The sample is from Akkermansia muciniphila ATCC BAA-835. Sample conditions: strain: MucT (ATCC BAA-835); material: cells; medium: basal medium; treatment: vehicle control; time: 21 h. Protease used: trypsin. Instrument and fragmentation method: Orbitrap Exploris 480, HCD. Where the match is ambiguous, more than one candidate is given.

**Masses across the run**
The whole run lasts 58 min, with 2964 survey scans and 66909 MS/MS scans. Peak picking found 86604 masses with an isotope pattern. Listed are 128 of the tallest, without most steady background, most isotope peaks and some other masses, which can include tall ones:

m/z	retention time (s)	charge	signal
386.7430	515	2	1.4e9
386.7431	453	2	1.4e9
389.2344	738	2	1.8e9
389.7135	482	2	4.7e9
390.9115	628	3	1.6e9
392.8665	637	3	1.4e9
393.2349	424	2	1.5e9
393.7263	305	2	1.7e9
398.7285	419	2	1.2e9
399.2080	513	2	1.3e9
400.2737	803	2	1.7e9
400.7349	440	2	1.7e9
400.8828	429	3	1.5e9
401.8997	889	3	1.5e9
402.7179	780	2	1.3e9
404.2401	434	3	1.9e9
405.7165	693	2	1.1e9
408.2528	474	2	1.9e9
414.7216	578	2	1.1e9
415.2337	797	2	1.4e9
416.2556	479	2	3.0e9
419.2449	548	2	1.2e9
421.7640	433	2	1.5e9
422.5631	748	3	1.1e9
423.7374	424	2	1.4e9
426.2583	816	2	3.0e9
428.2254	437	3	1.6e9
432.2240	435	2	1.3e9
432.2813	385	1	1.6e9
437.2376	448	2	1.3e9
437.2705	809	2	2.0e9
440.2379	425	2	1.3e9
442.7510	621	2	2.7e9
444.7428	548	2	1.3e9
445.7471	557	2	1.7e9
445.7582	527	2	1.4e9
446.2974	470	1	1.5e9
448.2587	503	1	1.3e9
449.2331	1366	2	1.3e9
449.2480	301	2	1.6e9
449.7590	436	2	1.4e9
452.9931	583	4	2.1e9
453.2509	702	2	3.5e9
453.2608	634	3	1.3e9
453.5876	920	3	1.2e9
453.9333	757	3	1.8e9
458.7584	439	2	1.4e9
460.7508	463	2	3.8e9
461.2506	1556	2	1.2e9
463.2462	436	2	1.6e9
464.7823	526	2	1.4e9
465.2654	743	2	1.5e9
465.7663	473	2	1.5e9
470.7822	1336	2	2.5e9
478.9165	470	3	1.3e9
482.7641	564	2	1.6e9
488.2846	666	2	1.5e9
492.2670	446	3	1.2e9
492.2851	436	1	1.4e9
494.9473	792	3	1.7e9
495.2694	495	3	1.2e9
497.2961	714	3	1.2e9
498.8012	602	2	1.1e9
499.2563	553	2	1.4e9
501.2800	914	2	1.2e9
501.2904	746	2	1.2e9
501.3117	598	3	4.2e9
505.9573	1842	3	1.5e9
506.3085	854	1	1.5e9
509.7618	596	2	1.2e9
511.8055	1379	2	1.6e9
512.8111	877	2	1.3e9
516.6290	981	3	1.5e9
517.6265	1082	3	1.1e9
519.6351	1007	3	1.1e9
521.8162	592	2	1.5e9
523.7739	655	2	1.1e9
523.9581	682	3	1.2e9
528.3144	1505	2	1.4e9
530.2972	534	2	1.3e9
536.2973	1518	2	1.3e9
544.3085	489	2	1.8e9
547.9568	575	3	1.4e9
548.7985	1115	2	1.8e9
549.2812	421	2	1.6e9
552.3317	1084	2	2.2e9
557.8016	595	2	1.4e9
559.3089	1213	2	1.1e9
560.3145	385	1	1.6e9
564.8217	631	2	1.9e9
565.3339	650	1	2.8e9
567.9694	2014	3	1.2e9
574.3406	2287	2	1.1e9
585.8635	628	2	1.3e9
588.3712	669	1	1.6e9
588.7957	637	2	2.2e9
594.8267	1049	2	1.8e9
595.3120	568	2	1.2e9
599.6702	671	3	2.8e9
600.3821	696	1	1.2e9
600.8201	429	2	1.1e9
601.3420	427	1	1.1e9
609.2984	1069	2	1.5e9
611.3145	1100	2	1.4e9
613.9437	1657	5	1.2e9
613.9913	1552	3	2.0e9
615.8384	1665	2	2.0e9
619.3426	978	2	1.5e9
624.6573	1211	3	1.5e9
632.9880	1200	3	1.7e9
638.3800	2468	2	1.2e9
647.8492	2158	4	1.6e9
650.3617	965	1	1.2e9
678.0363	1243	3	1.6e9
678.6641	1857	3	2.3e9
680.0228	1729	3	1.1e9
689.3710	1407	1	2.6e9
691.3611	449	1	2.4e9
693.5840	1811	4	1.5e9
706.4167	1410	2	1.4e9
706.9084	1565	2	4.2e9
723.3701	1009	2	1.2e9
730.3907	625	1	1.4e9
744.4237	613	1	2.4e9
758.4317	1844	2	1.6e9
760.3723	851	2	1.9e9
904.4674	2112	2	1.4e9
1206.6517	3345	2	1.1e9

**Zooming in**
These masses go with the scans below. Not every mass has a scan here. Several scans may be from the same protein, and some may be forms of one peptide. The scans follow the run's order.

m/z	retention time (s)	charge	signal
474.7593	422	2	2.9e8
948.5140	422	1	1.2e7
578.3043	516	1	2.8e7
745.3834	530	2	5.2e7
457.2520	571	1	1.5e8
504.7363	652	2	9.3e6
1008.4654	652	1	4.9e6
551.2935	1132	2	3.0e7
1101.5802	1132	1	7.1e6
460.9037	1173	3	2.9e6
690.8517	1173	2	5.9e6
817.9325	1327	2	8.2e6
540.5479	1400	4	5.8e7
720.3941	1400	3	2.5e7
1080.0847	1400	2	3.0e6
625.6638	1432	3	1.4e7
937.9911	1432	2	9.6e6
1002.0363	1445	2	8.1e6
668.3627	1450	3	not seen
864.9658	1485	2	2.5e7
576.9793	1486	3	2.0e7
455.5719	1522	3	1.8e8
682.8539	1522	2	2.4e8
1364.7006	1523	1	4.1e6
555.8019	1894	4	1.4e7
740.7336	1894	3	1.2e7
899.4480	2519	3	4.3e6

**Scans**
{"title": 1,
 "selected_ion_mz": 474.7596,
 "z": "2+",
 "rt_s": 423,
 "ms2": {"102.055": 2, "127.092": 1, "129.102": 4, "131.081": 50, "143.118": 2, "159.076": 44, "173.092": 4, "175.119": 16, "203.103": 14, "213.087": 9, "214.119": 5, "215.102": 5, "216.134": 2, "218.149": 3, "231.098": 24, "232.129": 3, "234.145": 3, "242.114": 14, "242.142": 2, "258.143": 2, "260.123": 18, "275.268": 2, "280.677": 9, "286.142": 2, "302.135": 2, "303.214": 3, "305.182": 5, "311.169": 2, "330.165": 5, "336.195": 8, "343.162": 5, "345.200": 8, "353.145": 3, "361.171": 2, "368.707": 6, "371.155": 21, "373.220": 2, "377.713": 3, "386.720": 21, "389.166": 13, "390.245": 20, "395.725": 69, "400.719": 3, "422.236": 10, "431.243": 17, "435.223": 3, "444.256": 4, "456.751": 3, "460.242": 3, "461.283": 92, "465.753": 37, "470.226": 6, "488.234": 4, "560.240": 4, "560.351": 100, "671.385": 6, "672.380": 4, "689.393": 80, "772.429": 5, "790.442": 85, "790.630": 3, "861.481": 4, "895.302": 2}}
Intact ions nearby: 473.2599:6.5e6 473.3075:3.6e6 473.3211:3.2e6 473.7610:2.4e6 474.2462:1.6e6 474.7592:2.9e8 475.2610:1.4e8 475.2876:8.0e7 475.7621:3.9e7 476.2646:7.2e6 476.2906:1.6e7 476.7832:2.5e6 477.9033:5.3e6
Sequence: SATEVASKR
Reliability: near certain
Protein: Uncharacterized protein (Amuc_1230, B2URH0)
Annotated peaks: 102.06 imm. E; 131.08 a2; 159.08 b2; 173.09 internal AT; 175.12 y1; 203.10 internal TE-CO; 213.09 internal TE-H2O; 216.13 internal SK; 231.10 internal TE; 232.13 a3; 242.11 b3-H2O; 258.14 internal VAS; 260.12 b3; 280.68 y5^2; 302.14 internal ATE; 303.21 y2; 330.17 internal TEV; 336.20 y6-H2O^2; 345.20 y6^2; 361.17 a4; 371.16 b4-H2O; 373.22 y3-NH3; 386.72 y7-H2O^2; 389.17 b4; 390.25 y3; 395.73 y7^2; 422.24 y8-H2O^2; 431.24 y8^2; 444.26 y4-NH3; 460.24 a5; 461.28 y4; 465.75 prec-H2O^2; 470.23 b5-H2O; 488.23 b5; 560.35 y5; 671.39 y6-H2O; 689.39 y6; 772.43 y7-H2O; 790.44 y7; 861.48 y8

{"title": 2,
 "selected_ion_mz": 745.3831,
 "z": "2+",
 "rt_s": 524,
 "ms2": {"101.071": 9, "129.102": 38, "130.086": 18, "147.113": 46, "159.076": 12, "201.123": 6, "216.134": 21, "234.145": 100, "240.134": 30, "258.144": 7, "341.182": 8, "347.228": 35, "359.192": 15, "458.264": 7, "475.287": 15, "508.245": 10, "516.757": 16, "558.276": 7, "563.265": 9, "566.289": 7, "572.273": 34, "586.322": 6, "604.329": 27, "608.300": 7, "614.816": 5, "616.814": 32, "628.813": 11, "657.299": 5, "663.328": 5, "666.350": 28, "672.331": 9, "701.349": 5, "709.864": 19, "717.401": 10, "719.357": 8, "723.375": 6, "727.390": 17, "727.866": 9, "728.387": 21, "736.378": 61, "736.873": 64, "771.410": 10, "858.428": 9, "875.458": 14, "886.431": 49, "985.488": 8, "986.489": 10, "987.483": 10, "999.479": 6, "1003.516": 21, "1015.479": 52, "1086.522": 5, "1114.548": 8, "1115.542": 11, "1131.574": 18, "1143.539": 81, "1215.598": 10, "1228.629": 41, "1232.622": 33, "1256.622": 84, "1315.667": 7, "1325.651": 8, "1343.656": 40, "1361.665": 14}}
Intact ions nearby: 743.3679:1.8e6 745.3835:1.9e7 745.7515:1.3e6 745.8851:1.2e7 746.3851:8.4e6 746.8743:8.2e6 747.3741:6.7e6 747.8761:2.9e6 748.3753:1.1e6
Sequence: ASVTQQRDEQLSK
Reliability: near certain
Protein: Uncharacterized protein (Amuc_1230, B2URH0)
Annotated peaks: 101.07 imm. Q; 129.10 y1-H2O; 130.09 y1-NH3; 147.11 y1; 159.08 b2; 201.12 internal VT; 216.13 y2-H2O; 234.15 y2; 240.13 b3-H2O; 258.14 b3; 341.18 b4-H2O; 347.23 y3; 359.19 b4; 458.26 y4-NH3; 475.29 y4; 508.25 b9^2; 563.27 b10-H2O^2; 566.29 y9^2; 572.27 b10^2; 586.32 y5-H2O; 604.33 y5; 608.30 y10-NH3^2; 616.81 y10^2; 628.81 b11^2; 663.33 b12-H2O^2; 666.35 y11^2; 672.33 b12^2; 701.35 y6-H2O; 709.86 y12^2; 719.36 y6; 736.38 prec-H2O^2; 736.87 prec-NH3^2; 771.41 b7; 858.43 y7-NH3; 875.46 y7; 886.43 b8; 986.49 y8-NH3; 987.48 a9; 1003.52 y8; 1015.48 b9; 1114.55 y9-NH3; 1115.54 a10; 1131.57 y9; 1143.54 b10; 1215.60 y10-NH3; 1228.63 a11; 1232.62 y10; 1256.62 b11; 1315.67 a12; 1325.65 b12-H2O; 1343.66 b12

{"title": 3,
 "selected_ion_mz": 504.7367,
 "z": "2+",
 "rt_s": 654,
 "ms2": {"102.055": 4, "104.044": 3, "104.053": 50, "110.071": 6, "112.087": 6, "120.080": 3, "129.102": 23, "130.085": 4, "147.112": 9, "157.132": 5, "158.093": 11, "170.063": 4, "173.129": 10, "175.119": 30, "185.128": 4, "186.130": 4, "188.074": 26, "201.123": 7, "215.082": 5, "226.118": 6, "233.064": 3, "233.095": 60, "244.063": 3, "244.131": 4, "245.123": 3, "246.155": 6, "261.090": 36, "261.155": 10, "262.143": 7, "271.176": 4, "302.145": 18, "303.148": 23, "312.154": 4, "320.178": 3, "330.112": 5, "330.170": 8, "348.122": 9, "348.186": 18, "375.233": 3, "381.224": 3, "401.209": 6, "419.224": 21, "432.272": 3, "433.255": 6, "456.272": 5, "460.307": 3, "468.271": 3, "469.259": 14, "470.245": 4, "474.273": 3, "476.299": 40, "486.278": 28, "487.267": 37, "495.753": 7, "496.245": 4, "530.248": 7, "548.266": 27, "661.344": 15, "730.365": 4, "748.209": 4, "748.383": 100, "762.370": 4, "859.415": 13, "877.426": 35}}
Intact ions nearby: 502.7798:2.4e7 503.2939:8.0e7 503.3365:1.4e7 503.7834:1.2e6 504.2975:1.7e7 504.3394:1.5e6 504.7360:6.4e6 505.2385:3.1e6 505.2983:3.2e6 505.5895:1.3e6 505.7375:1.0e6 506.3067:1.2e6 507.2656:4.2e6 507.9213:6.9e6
Sequence: MESLEASNK
Reliability: near certain
Protein: Uncharacterized protein (Amuc_1230, B2URH0)
Annotated peaks: 102.06 imm. E; 104.05 imm. M; 129.10 y1-H2O; 130.09 y1-NH3; 147.11 y1; 173.13 internal SL-CO; 201.12 internal SL; 233.10 a2; 244.13 y2-NH3; 261.09 b2; 261.16 y2; 330.11 b3-H2O; 348.12 b3; 348.19 y3; 401.21 y4-H2O; 419.22 y4; 530.25 y5-H2O; 548.27 y5; 661.34 y6; 730.37 y7-H2O; 748.38 y7; 859.42 y8-H2O; 877.43 y8

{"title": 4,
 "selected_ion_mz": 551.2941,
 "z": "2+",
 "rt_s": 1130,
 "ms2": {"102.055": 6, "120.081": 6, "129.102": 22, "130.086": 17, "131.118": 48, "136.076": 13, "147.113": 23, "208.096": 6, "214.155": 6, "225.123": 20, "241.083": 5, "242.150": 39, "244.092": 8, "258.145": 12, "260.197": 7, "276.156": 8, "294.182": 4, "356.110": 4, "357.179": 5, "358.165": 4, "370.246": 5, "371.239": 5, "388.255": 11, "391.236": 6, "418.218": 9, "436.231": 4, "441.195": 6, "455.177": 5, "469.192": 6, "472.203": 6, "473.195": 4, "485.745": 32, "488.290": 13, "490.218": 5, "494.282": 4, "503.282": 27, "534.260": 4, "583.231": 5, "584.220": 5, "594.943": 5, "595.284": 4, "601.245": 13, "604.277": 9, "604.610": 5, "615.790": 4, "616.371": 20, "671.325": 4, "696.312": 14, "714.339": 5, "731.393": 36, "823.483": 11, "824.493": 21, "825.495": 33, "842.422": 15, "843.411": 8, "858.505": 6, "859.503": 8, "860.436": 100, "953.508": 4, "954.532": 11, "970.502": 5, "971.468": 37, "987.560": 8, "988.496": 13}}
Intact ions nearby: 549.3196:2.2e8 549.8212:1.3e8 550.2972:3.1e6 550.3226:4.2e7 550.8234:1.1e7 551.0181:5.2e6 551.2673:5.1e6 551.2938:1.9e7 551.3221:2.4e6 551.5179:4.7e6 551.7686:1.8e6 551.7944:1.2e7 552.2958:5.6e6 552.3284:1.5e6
Sequence: LQEDIDQIK
Reliability: near certain
Protein: Uncharacterized protein (Amuc_1230, B2URH0)
Annotated peaks: 102.06 imm. E; 129.10 y1-H2O; 130.09 y1-NH3; 147.11 y1; 214.16 a2; 225.12 b2-NH3; 242.15 b2; 244.09 internal DQ; 260.20 y2; 357.18 internal IDQ; 370.25 y3-H2O; 388.26 y3; 469.19 b4-NH3; 472.20 internal DIDQ; 485.75 y8-H2O^2; 503.28 y4; 616.37 y5; 731.39 y6; 842.42 y7-H2O; 843.41 y7-NH3; 860.44 y7; 971.47 y8-NH3; 988.50 y8
Another precursor seems to contribute: RFNYDMERTKENEPPFK (4+), giving 294.18 y2; 391.24 y3; 418.22 b3; 488.29 y4; 696.31 b5

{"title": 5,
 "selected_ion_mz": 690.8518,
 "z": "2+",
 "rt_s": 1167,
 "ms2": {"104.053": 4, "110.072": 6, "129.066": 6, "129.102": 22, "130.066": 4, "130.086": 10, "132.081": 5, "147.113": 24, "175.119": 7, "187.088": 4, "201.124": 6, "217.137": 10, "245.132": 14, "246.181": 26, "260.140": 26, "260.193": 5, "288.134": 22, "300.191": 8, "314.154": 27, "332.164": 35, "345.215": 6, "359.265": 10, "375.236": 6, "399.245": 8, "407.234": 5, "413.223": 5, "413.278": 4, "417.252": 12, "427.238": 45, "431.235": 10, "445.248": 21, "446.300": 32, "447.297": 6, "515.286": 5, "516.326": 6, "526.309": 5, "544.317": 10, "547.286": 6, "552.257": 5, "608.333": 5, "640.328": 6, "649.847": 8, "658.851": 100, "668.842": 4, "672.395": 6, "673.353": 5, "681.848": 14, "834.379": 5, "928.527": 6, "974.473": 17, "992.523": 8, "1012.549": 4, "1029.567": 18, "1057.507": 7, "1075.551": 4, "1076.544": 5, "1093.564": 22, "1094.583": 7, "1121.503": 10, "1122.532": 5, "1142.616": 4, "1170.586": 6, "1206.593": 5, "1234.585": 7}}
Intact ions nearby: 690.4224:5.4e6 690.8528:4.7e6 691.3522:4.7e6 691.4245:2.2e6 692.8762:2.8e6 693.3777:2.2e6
Sequence: TWTSLRNDM[Oxidation]IK
Reliability: near certain
Protein: Uncharacterized protein (Amuc_1230, B2URH0)
Annotated peaks: 104.05 imm. M; 129.10 y1-H2O; 130.09 y1-NH3; 147.11 y1; 260.14 a2; 260.19 y2; 288.13 b2; 407.23 y3; 515.29 y9-CH4SO^2; 547.29 y9^2; 552.26 b9-H2O^2; 640.33 y10^2; 658.85 prec-CH4SO^2; 681.85 prec-H2O^2; 974.47 b8; 992.52 y8; 1029.57 y9-CH4SO; 1057.51 b9-CH4SO; 1075.55 y9-H2O; 1076.54 y9-NH3; 1093.56 y9; 1121.50 b9; 1170.59 b10-CH4SO; 1206.59 a10; 1234.59 b10

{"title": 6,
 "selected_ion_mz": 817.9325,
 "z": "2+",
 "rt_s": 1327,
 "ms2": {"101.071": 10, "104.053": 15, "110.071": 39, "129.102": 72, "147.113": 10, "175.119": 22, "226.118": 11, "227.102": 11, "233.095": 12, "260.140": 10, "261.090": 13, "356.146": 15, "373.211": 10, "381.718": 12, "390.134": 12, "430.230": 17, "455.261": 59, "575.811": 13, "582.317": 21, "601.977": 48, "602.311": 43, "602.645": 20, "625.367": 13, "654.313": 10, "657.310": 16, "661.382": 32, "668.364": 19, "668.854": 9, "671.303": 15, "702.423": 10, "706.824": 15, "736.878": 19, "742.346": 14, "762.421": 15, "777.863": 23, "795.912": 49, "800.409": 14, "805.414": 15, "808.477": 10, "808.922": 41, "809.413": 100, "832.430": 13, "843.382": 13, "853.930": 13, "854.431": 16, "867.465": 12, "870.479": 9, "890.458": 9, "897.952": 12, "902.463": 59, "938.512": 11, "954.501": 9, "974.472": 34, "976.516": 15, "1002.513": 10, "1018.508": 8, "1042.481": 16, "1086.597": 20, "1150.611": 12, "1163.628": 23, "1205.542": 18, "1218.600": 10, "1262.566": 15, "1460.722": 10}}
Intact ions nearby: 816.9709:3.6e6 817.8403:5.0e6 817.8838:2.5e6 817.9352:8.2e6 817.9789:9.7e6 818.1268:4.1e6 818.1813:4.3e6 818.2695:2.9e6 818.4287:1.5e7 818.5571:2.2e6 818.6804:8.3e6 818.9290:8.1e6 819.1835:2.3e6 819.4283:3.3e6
Sequence: TWTSLRNDMIKNR
Reliability: very likely
Protein: Uncharacterized protein (Amuc_1230, B2URH0)
Annotated peaks: 104.05 imm. M; 175.12 y1; 260.14 a2; 430.23 b7^2; 661.38 y5; 808.92 prec-H2O^2; 809.41 prec-NH3^2; 890.46 y7; 974.47 b8; 1218.60 b10; 1460.72 b12

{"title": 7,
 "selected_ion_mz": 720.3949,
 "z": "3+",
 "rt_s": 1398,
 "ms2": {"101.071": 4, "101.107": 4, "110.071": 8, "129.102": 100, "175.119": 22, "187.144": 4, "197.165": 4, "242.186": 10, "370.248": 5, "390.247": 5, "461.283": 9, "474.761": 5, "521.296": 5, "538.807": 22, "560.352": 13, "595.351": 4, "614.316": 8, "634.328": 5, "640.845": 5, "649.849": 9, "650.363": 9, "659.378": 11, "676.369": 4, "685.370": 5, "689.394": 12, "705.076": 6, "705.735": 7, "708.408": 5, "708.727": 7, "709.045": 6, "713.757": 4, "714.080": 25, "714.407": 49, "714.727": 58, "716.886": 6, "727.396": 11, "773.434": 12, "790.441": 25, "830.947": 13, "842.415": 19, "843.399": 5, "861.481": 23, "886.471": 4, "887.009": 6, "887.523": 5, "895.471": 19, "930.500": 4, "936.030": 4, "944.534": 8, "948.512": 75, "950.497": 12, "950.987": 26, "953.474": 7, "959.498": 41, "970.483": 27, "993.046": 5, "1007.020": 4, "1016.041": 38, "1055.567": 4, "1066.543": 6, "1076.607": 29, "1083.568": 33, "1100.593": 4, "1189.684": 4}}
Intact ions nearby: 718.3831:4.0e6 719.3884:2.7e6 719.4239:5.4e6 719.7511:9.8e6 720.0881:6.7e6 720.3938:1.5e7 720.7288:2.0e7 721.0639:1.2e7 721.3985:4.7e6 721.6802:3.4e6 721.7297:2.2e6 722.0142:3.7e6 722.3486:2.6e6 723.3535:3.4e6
Relative to scan 1, the neutral mass is about 1210.66 Da heavier. The peaks in common include that scan's y1, y3, y4, y5, y6, y7 and y8.
Sequence: KLQEDIDQIKSATEVASKR
Reliability: near certain
Protein: Uncharacterized protein (Amuc_1230, B2URH0)
Annotated peaks: 101.07 imm. Q; 101.11 a1; 175.12 y1; 242.19 b2; 370.25 b3; 390.25 y3; 461.28 y4; 474.76 y9^2; 538.81 y10^2; 560.35 y5; 595.35 y11^2; 614.32 b5; 640.85 b11-H2O^2; 649.85 b11^2; 659.38 y12^2; 676.37 b12-H2O^2; 685.37 b12^2; 689.39 y6; 716.89 y13^2; 727.40 b6; 773.43 y14^2; 790.44 y7; 830.95 y15^2; 861.48 y8; 886.47 y16-H2O^2; 895.47 y16^2; 930.50 y9-H2O; 948.51 y9; 950.50 y17-H2O^2; 950.99 y17-NH3^2; 959.50 y17^2; 970.48 b8; 1016.04 y18^2; 1055.57 a9; 1066.54 b9-NH3; 1076.61 y10; 1083.57 b9; 1189.68 y11

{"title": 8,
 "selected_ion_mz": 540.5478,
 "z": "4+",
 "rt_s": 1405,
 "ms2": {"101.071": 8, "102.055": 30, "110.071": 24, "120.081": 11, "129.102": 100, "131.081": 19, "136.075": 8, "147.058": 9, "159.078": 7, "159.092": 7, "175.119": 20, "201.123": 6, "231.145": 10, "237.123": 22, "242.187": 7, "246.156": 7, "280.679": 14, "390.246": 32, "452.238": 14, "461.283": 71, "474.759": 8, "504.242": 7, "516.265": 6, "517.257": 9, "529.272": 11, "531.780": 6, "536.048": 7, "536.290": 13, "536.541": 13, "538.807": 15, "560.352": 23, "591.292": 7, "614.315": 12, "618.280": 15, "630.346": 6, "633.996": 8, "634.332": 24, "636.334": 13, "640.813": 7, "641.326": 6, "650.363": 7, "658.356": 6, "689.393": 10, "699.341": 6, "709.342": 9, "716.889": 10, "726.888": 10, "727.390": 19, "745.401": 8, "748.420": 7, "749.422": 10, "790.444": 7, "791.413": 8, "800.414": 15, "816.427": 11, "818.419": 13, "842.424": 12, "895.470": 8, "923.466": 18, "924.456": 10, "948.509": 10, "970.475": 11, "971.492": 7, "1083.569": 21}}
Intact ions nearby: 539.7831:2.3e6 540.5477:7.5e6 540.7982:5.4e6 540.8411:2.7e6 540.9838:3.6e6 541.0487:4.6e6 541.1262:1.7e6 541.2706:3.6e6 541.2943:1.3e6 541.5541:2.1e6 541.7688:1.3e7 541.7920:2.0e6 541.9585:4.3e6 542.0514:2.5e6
The same neutral mass as scan 7, at another charge and at about the same time. Recurring here: scan 7's y5, y6, y7, y9, y9^2, y10^2, y13^2 and y16^2.
Sequence: KLQEDIDQIKSATEVASKR
Reliability: near certain
Protein: Uncharacterized protein (Amuc_1230, B2URH0)
Annotated peaks: 101.07 imm. Q; 102.06 imm. E; 131.08 internal SA-CO; 159.08 internal SA; 175.12 y1; 231.15 y4^2; 242.19 b2; 280.68 y5^2; 390.25 y3; 461.28 y4; 474.76 y9^2; 536.05 prec-H2O^4; 536.29 prec-NH3^4; 536.54 prec-NH3^4 isotope; 538.81 y10^2; 560.35 y5; 614.32 b5; 689.39 y6; 716.89 y13^2; 726.89 b13-H2O^2; 790.44 y7; 791.41 b14-H2O^2; 800.41 b14^2; 842.42 b7; 895.47 y16^2; 948.51 y9; 1083.57 b9

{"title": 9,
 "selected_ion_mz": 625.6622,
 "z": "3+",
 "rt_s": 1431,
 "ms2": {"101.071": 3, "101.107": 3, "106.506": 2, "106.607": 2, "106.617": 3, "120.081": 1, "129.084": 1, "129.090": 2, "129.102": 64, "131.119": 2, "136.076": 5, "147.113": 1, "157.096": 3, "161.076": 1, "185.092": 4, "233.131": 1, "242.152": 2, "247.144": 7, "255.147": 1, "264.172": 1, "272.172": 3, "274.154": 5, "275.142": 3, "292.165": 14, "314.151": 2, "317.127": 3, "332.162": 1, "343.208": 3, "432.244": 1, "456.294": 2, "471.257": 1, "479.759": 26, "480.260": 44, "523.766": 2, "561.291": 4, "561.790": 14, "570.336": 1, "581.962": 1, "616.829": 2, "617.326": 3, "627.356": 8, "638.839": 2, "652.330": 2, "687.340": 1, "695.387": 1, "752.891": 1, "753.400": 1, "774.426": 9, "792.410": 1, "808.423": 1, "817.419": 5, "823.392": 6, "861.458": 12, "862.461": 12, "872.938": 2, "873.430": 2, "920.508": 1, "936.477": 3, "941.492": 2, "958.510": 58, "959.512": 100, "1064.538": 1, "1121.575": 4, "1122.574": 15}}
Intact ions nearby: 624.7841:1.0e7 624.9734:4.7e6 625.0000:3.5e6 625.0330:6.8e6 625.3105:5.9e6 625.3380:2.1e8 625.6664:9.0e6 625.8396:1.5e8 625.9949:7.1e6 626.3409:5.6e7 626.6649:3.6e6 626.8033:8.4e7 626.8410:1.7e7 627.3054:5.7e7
Sequence: LQEDIDQIKSATEVASK
Reliability: very likely
Protein: Uncharacterized protein (Amuc_1230, B2URH0)
Annotated peaks: 101.07 imm. Q; 101.11 imm. K; 129.10 y1-H2O; 147.11 y1; 242.15 b2; 617.33 y6-NH3; 638.84 y12^2; 695.39 y13^2; 752.89 y14^2; 792.41 y8; 808.42 y15-H2O^2; 817.42 y15^2; 872.94 y16-NH3^2; 920.51 y9
Another precursor seems to contribute: KYPSFGNLAPR (2+), giving 272.17 y2; 292.17 b2; 343.21 y3; 456.29 y4; 570.34 y5; 627.36 y6; 774.43 y7; 861.46 y8; 958.51 y9; 1121.58 y10

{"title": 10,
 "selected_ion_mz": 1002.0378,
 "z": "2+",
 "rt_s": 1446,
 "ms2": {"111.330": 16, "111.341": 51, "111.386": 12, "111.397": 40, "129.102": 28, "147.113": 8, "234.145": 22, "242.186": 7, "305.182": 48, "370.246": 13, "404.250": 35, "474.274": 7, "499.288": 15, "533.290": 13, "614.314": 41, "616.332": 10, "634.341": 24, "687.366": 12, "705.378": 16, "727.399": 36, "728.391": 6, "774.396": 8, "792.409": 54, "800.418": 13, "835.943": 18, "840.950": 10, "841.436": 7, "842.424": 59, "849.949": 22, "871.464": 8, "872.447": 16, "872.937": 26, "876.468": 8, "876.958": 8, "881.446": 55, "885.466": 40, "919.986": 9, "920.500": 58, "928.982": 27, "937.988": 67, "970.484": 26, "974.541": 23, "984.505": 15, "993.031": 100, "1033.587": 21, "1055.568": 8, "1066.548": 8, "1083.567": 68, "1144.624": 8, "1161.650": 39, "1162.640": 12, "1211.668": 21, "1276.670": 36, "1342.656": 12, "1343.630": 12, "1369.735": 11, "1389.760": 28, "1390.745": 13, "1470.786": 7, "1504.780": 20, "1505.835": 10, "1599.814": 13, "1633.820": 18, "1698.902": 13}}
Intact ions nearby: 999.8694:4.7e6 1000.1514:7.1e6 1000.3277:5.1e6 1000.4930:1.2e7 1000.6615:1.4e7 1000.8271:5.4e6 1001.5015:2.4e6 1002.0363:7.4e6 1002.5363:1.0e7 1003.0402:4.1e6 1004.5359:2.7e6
Compared with scan 9, this peptide measures about 128.10 Da heavier. Shared peaks include scan 9's y1, y8 and y9. Moved by the same mass, divided by the ion's charge: scan 9's b2 to 370.25 (b3 here), y15^2 to 881.45 (y16^2 here).
Sequence: KLQEDIDQIKSATEVASK
Reliability: near certain
Protein: Uncharacterized protein (Amuc_1230, B2URH0)
Annotated peaks: 129.10 y1-H2O; 147.11 y1; 234.15 y2; 242.19 b2; 305.18 y3; 370.25 b3; 404.25 y4; 499.29 b4; 533.29 y5; 614.31 b5; 616.33 y6-H2O; 634.34 y6; 687.37 y7-H2O; 705.38 y7; 727.40 b6; 774.40 y8-H2O; 792.41 y8; 800.42 b14^2; 840.95 b15-H2O^2; 841.44 b15-NH3^2; 842.42 b7; 849.95 b15^2; 872.45 y16-H2O^2; 872.94 y16-NH3^2; 876.47 b16-H2O^2; 876.96 b16-NH3^2; 881.45 y16^2; 885.47 b16^2; 919.99 b17-H2O^2; 920.50 y9; 928.98 b17^2; 937.99 y17^2; 970.48 b8; 993.03 prec-H2O^2; 1033.59 y10; 1055.57 a9; 1066.55 b9-NH3; 1083.57 b9; 1144.62 y11-NH3; 1161.65 y11; 1211.67 b10; 1276.67 y12; 1369.74 b12; 1389.76 y13; 1470.79 b13; 1504.78 y14; 1599.81 b14; 1633.82 y15; 1698.90 b15

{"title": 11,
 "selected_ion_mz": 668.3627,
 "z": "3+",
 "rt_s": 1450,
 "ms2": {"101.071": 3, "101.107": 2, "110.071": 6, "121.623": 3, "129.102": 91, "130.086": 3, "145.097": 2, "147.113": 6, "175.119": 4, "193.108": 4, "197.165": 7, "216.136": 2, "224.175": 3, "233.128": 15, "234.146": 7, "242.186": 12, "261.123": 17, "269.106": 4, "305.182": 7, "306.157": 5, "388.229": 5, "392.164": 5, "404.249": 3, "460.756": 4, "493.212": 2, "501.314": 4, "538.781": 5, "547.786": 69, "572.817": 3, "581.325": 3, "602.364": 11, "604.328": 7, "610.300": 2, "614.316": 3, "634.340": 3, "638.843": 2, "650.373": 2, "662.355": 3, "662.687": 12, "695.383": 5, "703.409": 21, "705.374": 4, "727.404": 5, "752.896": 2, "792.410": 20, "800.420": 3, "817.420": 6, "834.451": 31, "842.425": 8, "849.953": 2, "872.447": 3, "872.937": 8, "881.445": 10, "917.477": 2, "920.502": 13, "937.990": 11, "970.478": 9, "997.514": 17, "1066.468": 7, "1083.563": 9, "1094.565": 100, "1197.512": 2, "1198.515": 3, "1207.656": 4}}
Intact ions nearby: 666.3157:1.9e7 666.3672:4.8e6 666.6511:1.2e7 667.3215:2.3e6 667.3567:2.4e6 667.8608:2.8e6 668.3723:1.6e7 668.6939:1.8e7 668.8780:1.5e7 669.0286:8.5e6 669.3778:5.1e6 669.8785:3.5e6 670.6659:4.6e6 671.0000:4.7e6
The same neutral mass as scan 10, in a different charge state and at about the same time. The peaks in common include that scan's y3, y4, y6, y7, y8, y9, y16^2 and y17^2.
Sequence: KLQEDIDQIKSATEVASK
Reliability: near certain
Protein: Uncharacterized protein (Amuc_1230, B2URH0)
Annotated peaks: 101.07 imm. Q; 101.11 a1; 129.10 y1-H2O; 130.09 y1-NH3; 147.11 y1; 216.14 y2-H2O; 224.18 b2-H2O; 234.15 y2; 242.19 b2; 305.18 y3; 404.25 y4; 460.76 y9^2; 572.82 y11-NH3^2; 581.33 y11^2; 614.32 b5; 634.34 y6; 638.84 y12^2; 662.36 prec-H2O^3; 662.69 prec-NH3^3; 695.38 y13^2; 705.37 y7; 727.40 b6; 752.90 y14^2; 792.41 y8; 800.42 b14^2; 817.42 y15^2; 842.43 b7; 849.95 b15^2; 872.45 y16-H2O^2; 872.94 y16-NH3^2; 881.45 y16^2; 920.50 y9; 937.99 y17^2; 970.48 b8; 1083.56 b9
Another precursor seems to contribute: KIPYMTTIAAAR (2+), giving 175.12 y1; 388.23 y4; 501.31 y5; 602.36 y6; 703.41 y7; 834.45 y8; 997.51 y9; 1094.57 y10; 1207.66 y11

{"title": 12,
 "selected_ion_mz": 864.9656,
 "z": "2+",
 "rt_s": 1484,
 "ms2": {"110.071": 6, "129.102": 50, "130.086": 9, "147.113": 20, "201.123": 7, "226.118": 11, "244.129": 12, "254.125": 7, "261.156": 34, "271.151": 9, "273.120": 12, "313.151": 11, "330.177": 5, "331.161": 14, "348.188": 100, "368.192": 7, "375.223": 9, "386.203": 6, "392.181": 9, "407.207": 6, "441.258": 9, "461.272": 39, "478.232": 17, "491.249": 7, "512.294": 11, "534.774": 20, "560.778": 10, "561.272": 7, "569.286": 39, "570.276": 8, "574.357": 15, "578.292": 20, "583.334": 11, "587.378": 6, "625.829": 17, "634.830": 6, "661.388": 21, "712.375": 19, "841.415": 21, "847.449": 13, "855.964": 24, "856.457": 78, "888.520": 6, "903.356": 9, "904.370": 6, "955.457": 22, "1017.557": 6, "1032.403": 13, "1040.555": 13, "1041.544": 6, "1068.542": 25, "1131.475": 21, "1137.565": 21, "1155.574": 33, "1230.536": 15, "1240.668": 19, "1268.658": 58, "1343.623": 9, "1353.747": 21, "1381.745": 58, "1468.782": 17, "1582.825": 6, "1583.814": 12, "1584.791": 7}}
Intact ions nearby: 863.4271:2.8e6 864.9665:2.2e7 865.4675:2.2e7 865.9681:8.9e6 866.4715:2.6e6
Sequence: NRGLAAEENLSLISNK
Reliability: near certain
Protein: Uncharacterized protein (Amuc_1230, B2URH0)
Annotated peaks: 129.10 y1-H2O; 130.09 y1-NH3; 147.11 y1; 201.12 internal LS; 244.13 y2-NH3; 254.13 b2-NH3; 261.16 y2; 271.15 b2; 330.18 y3-H2O; 331.16 y3-NH3; 348.19 y3; 441.26 b4; 461.27 y4; 478.23 b9^2; 512.29 b5; 534.77 b10^2; 569.29 b11-H2O^2; 574.36 y5; 578.29 b11^2; 583.33 b6; 625.83 b12-H2O^2; 634.83 b12^2; 661.39 y6; 712.38 b7; 841.42 b8; 855.96 prec-H2O^2; 856.46 prec-NH3^2; 888.52 y8; 955.46 b9; 1017.56 y9; 1040.56 a10; 1068.54 b10; 1137.57 b11-H2O; 1155.57 b11; 1240.67 a12; 1268.66 b12; 1353.75 a13; 1381.75 b13; 1468.78 b14; 1582.83 b15

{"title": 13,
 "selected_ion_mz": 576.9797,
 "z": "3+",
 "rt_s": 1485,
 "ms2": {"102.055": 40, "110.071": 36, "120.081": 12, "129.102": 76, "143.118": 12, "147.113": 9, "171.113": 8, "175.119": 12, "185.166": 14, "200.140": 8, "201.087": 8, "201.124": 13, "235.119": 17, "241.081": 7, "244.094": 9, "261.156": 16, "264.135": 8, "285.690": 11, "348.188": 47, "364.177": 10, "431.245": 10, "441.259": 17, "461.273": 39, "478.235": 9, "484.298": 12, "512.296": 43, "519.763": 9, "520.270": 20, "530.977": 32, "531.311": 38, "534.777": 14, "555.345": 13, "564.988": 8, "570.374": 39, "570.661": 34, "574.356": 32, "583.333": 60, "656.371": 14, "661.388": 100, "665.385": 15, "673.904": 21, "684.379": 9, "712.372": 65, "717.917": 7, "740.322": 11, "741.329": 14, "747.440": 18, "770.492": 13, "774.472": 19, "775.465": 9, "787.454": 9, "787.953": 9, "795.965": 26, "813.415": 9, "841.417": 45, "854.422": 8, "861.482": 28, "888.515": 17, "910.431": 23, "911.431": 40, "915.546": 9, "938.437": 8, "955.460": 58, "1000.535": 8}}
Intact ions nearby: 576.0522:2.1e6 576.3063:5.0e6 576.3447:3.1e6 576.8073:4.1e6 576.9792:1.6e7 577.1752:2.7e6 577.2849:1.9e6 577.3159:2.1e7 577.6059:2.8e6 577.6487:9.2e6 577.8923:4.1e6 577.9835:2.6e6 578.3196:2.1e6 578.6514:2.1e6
The same neutral mass as scan 12, at another charge and at about the same time. Shared peaks include scan 12's b10^2, y1, y2, y3, y4, y5, y6 and y8.
Sequence: NRGLAAEENLSLISNK
Reliability: near certain
Protein: Uncharacterized protein (Amuc_1230, B2URH0)
Annotated peaks: 102.06 imm. E; 129.10 y1-H2O; 143.12 internal GL-CO; 147.11 y1; 171.11 internal GL; 201.09 internal AE; 201.12 internal LS; 244.09 internal EN; 261.16 y2; 348.19 y3; 441.26 b4; 461.27 y4; 478.24 b9^2; 484.30 a5; 512.30 b5; 534.78 b10^2; 574.36 y5; 583.33 b6; 661.39 y6; 684.38 a7; 712.37 b7; 774.47 y7; 841.42 b8; 888.52 y8; 938.44 b9-NH3; 955.46 b9; 1000.54 y9-NH3

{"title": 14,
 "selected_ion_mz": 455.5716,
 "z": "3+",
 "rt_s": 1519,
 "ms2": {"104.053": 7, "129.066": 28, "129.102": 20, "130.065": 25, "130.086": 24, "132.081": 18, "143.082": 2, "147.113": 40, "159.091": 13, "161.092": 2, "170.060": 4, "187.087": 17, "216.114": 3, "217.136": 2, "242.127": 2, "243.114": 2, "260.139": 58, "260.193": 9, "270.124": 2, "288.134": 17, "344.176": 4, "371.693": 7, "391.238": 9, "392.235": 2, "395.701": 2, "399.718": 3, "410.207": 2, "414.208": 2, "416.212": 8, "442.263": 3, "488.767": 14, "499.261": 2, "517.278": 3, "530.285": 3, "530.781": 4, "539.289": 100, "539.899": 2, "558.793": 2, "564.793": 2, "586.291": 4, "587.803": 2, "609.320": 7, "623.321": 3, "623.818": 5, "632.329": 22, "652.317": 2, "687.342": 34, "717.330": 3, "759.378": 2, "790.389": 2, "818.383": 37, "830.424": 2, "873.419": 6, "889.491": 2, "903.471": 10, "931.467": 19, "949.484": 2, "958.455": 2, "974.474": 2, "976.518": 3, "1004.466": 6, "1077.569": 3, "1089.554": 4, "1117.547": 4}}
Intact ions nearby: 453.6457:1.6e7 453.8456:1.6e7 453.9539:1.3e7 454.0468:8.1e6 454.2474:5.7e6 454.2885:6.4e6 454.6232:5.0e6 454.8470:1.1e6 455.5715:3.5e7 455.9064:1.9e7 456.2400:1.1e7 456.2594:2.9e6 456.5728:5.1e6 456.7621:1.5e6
Against scan 5, the neutral mass is about 16.00 Da lighter. Shared peaks include that scan's b2, b8 and y1. Shifted by that mass, divided by the ion's charge: that scan's y3 to 391.24, y8 to 976.52, y9 to 1077.57, y9^2 to 539.29, y10^2 to 632.33.
Sequence: TWTSLRNDMIK
Reliability: near certain
Protein: Uncharacterized protein (Amuc_1230, B2URH0)
Annotated peaks: 104.05 imm. M; 129.10 y1-H2O; 130.09 y1-NH3; 147.11 y1; 159.09 imm. W; 260.14 a2; 270.12 b2-H2O; 288.13 b2; 391.24 y3; 488.77 y8^2; 499.26 internal LRND; 530.29 y9-H2O^2; 530.78 y9-NH3^2; 539.29 y9^2; 623.32 y10-H2O^2; 623.82 y10-NH3^2; 632.33 y10^2; 759.38 y6-NH3; 889.49 y7; 974.47 b8; 976.52 y8; 1077.57 y9

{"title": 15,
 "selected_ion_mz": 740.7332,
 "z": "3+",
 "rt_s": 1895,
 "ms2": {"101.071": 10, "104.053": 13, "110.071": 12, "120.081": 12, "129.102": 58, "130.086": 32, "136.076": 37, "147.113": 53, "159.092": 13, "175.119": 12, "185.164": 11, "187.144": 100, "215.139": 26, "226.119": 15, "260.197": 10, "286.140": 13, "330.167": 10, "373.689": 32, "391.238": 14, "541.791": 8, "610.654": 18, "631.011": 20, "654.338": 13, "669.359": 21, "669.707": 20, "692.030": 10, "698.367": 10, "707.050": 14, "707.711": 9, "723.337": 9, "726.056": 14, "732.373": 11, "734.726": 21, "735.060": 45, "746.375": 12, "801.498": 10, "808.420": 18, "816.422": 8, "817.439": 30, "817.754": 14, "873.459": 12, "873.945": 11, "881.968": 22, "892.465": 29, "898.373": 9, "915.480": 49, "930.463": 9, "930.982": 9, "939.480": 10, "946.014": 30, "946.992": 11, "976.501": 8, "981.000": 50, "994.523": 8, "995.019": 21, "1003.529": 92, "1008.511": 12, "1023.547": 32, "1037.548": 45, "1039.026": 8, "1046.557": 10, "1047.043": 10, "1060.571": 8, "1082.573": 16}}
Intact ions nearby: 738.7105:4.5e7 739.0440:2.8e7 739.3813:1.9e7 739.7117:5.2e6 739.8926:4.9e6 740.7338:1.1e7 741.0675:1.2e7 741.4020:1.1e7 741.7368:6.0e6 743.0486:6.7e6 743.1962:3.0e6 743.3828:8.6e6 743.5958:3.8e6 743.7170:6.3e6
Sequence: TLDKEIRTWTSLRNDMIK
Reliability: very likely
Protein: Uncharacterized protein (Amuc_1230, B2URH0)
Annotated peaks: 104.05 imm. M; 129.10 y1-H2O; 130.09 y1-NH3; 147.11 y1; 159.09 imm. W; 187.14 a2; 215.14 b2; 260.20 y2; 330.17 b3; 391.24 y3; 631.01 y15^3; 669.36 y16^3; 707.05 y17^3; 734.73 prec-H2O^3; 735.06 prec-NH3^3; 817.44 y13^2; 873.46 y14-NH3^2; 881.97 y14^2; 915.48 b15^2; 946.01 y15^2; 981.00 b16^2; 994.52 y16-H2O^2; 995.02 y16-NH3^2; 1003.53 y16^2; 1037.55 b17^2

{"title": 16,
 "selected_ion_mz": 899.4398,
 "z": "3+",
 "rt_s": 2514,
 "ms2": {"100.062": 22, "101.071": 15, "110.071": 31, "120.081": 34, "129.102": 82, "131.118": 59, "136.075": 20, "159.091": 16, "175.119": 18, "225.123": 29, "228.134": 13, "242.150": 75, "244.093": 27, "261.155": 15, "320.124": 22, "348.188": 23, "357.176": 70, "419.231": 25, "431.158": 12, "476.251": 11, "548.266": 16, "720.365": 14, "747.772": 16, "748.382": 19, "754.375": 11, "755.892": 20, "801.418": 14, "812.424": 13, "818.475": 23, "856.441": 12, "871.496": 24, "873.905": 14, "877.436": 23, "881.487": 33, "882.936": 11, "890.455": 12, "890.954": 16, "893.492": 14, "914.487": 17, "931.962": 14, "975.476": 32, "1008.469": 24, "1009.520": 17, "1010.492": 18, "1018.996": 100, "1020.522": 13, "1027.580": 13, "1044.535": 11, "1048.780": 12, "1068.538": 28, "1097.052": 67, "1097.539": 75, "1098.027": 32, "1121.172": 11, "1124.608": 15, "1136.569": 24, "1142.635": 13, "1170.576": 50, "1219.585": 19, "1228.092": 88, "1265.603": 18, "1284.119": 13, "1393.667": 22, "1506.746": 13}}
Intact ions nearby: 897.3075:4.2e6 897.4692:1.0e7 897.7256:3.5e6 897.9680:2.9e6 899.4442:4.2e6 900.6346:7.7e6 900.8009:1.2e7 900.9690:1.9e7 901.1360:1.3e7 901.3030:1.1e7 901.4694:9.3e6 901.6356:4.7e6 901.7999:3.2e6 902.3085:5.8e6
Compared with scan 3, this peptide measures about 1687.84 Da heavier. Recurring here: scan 3's y2, y3, y4, y5, y7 and y8.
Sequence: LQDFGVSSVQEIQEKMESLEASNK
Reliability: near certain
Protein: Uncharacterized protein (Amuc_1230, B2URH0)
Annotated peaks: 101.07 imm. Q; 120.08 imm. F; 129.10 y1-H2O; 225.12 b2-NH3; 228.13 internal VQ; 242.15 b2; 244.09 internal QD; 261.16 y2; 320.12 internal DFG; 348.19 y3; 357.18 b3; 419.23 y4; 548.27 y5; 748.38 y7; 873.91 y15-NH3^2; 877.44 y8; 931.96 y16^2; 975.48 y17^2; 1008.47 y9; 1010.49 y18-NH3^2; 1019.00 y18^2; 1068.54 y19^2; 1097.05 y20^2; 1136.57 y10; 1170.58 y21^2; 1219.59 y22-NH3^2; 1228.09 y22^2; 1265.60 y11; 1393.67 y12; 1506.75 y13

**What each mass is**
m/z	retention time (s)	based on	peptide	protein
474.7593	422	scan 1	SATEVASKR	Uncharacterized protein (B2URH0)
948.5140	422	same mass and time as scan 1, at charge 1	SATEVASKR	Uncharacterized protein (B2URH0)
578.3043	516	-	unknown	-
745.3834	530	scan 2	ASVTQQRDEQLSK	Uncharacterized protein (B2URH0)
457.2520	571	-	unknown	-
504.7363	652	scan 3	MESLEASNK	Uncharacterized protein (B2URH0)
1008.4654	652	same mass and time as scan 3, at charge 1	MESLEASNK	Uncharacterized protein (B2URH0)
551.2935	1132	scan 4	LQEDIDQIK	Uncharacterized protein (B2URH0)
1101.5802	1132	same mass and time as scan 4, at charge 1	LQEDIDQIK	Uncharacterized protein (B2URH0)
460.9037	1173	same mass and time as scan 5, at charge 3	TWTSLRNDM[Oxidation]IK	Uncharacterized protein (B2URH0)
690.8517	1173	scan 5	TWTSLRNDM[Oxidation]IK	Uncharacterized protein (B2URH0)
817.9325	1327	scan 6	TWTSLRNDMIKNR	Uncharacterized protein (B2URH0)
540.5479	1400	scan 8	KLQEDIDQIKSATEVASKR	Uncharacterized protein (B2URH0)
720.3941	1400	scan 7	KLQEDIDQIKSATEVASKR	Uncharacterized protein (B2URH0)
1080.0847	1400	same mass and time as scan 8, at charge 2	KLQEDIDQIKSATEVASKR	Uncharacterized protein (B2URH0)
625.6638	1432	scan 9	LQEDIDQIKSATEVASK	Uncharacterized protein (B2URH0)
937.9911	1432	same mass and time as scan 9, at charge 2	LQEDIDQIKSATEVASK	Uncharacterized protein (B2URH0)
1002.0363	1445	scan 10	KLQEDIDQIKSATEVASK	Uncharacterized protein (B2URH0)
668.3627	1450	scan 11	KLQEDIDQIKSATEVASK	Uncharacterized protein (B2URH0)
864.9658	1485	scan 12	NRGLAAEENLSLISNK	Uncharacterized protein (B2URH0)
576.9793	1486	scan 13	NRGLAAEENLSLISNK	Uncharacterized protein (B2URH0)
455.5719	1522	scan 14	TWTSLRNDMIK	Uncharacterized protein (B2URH0)
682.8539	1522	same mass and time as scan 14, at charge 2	TWTSLRNDMIK	Uncharacterized protein (B2URH0)
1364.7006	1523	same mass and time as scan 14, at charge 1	TWTSLRNDMIK	Uncharacterized protein (B2URH0)
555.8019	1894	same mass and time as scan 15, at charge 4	TLDKEIRTWTSLRNDMIK	Uncharacterized protein (B2URH0)
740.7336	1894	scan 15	TLDKEIRTWTSLRNDMIK	Uncharacterized protein (B2URH0)
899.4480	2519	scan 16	LQDFGVSSVQEIQEKMESLEASNK	Uncharacterized protein (B2URH0)

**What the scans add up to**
- Scans 1, 2, 3, 4, 5, 6, 7, 8, 9, 10, 11, 12, 13, 14, 15 and 16: 12 peptides of Uncharacterized protein (Amuc_1230, B2URH0). These scans cover residues 44-90 and 119-161 of its 271 residues.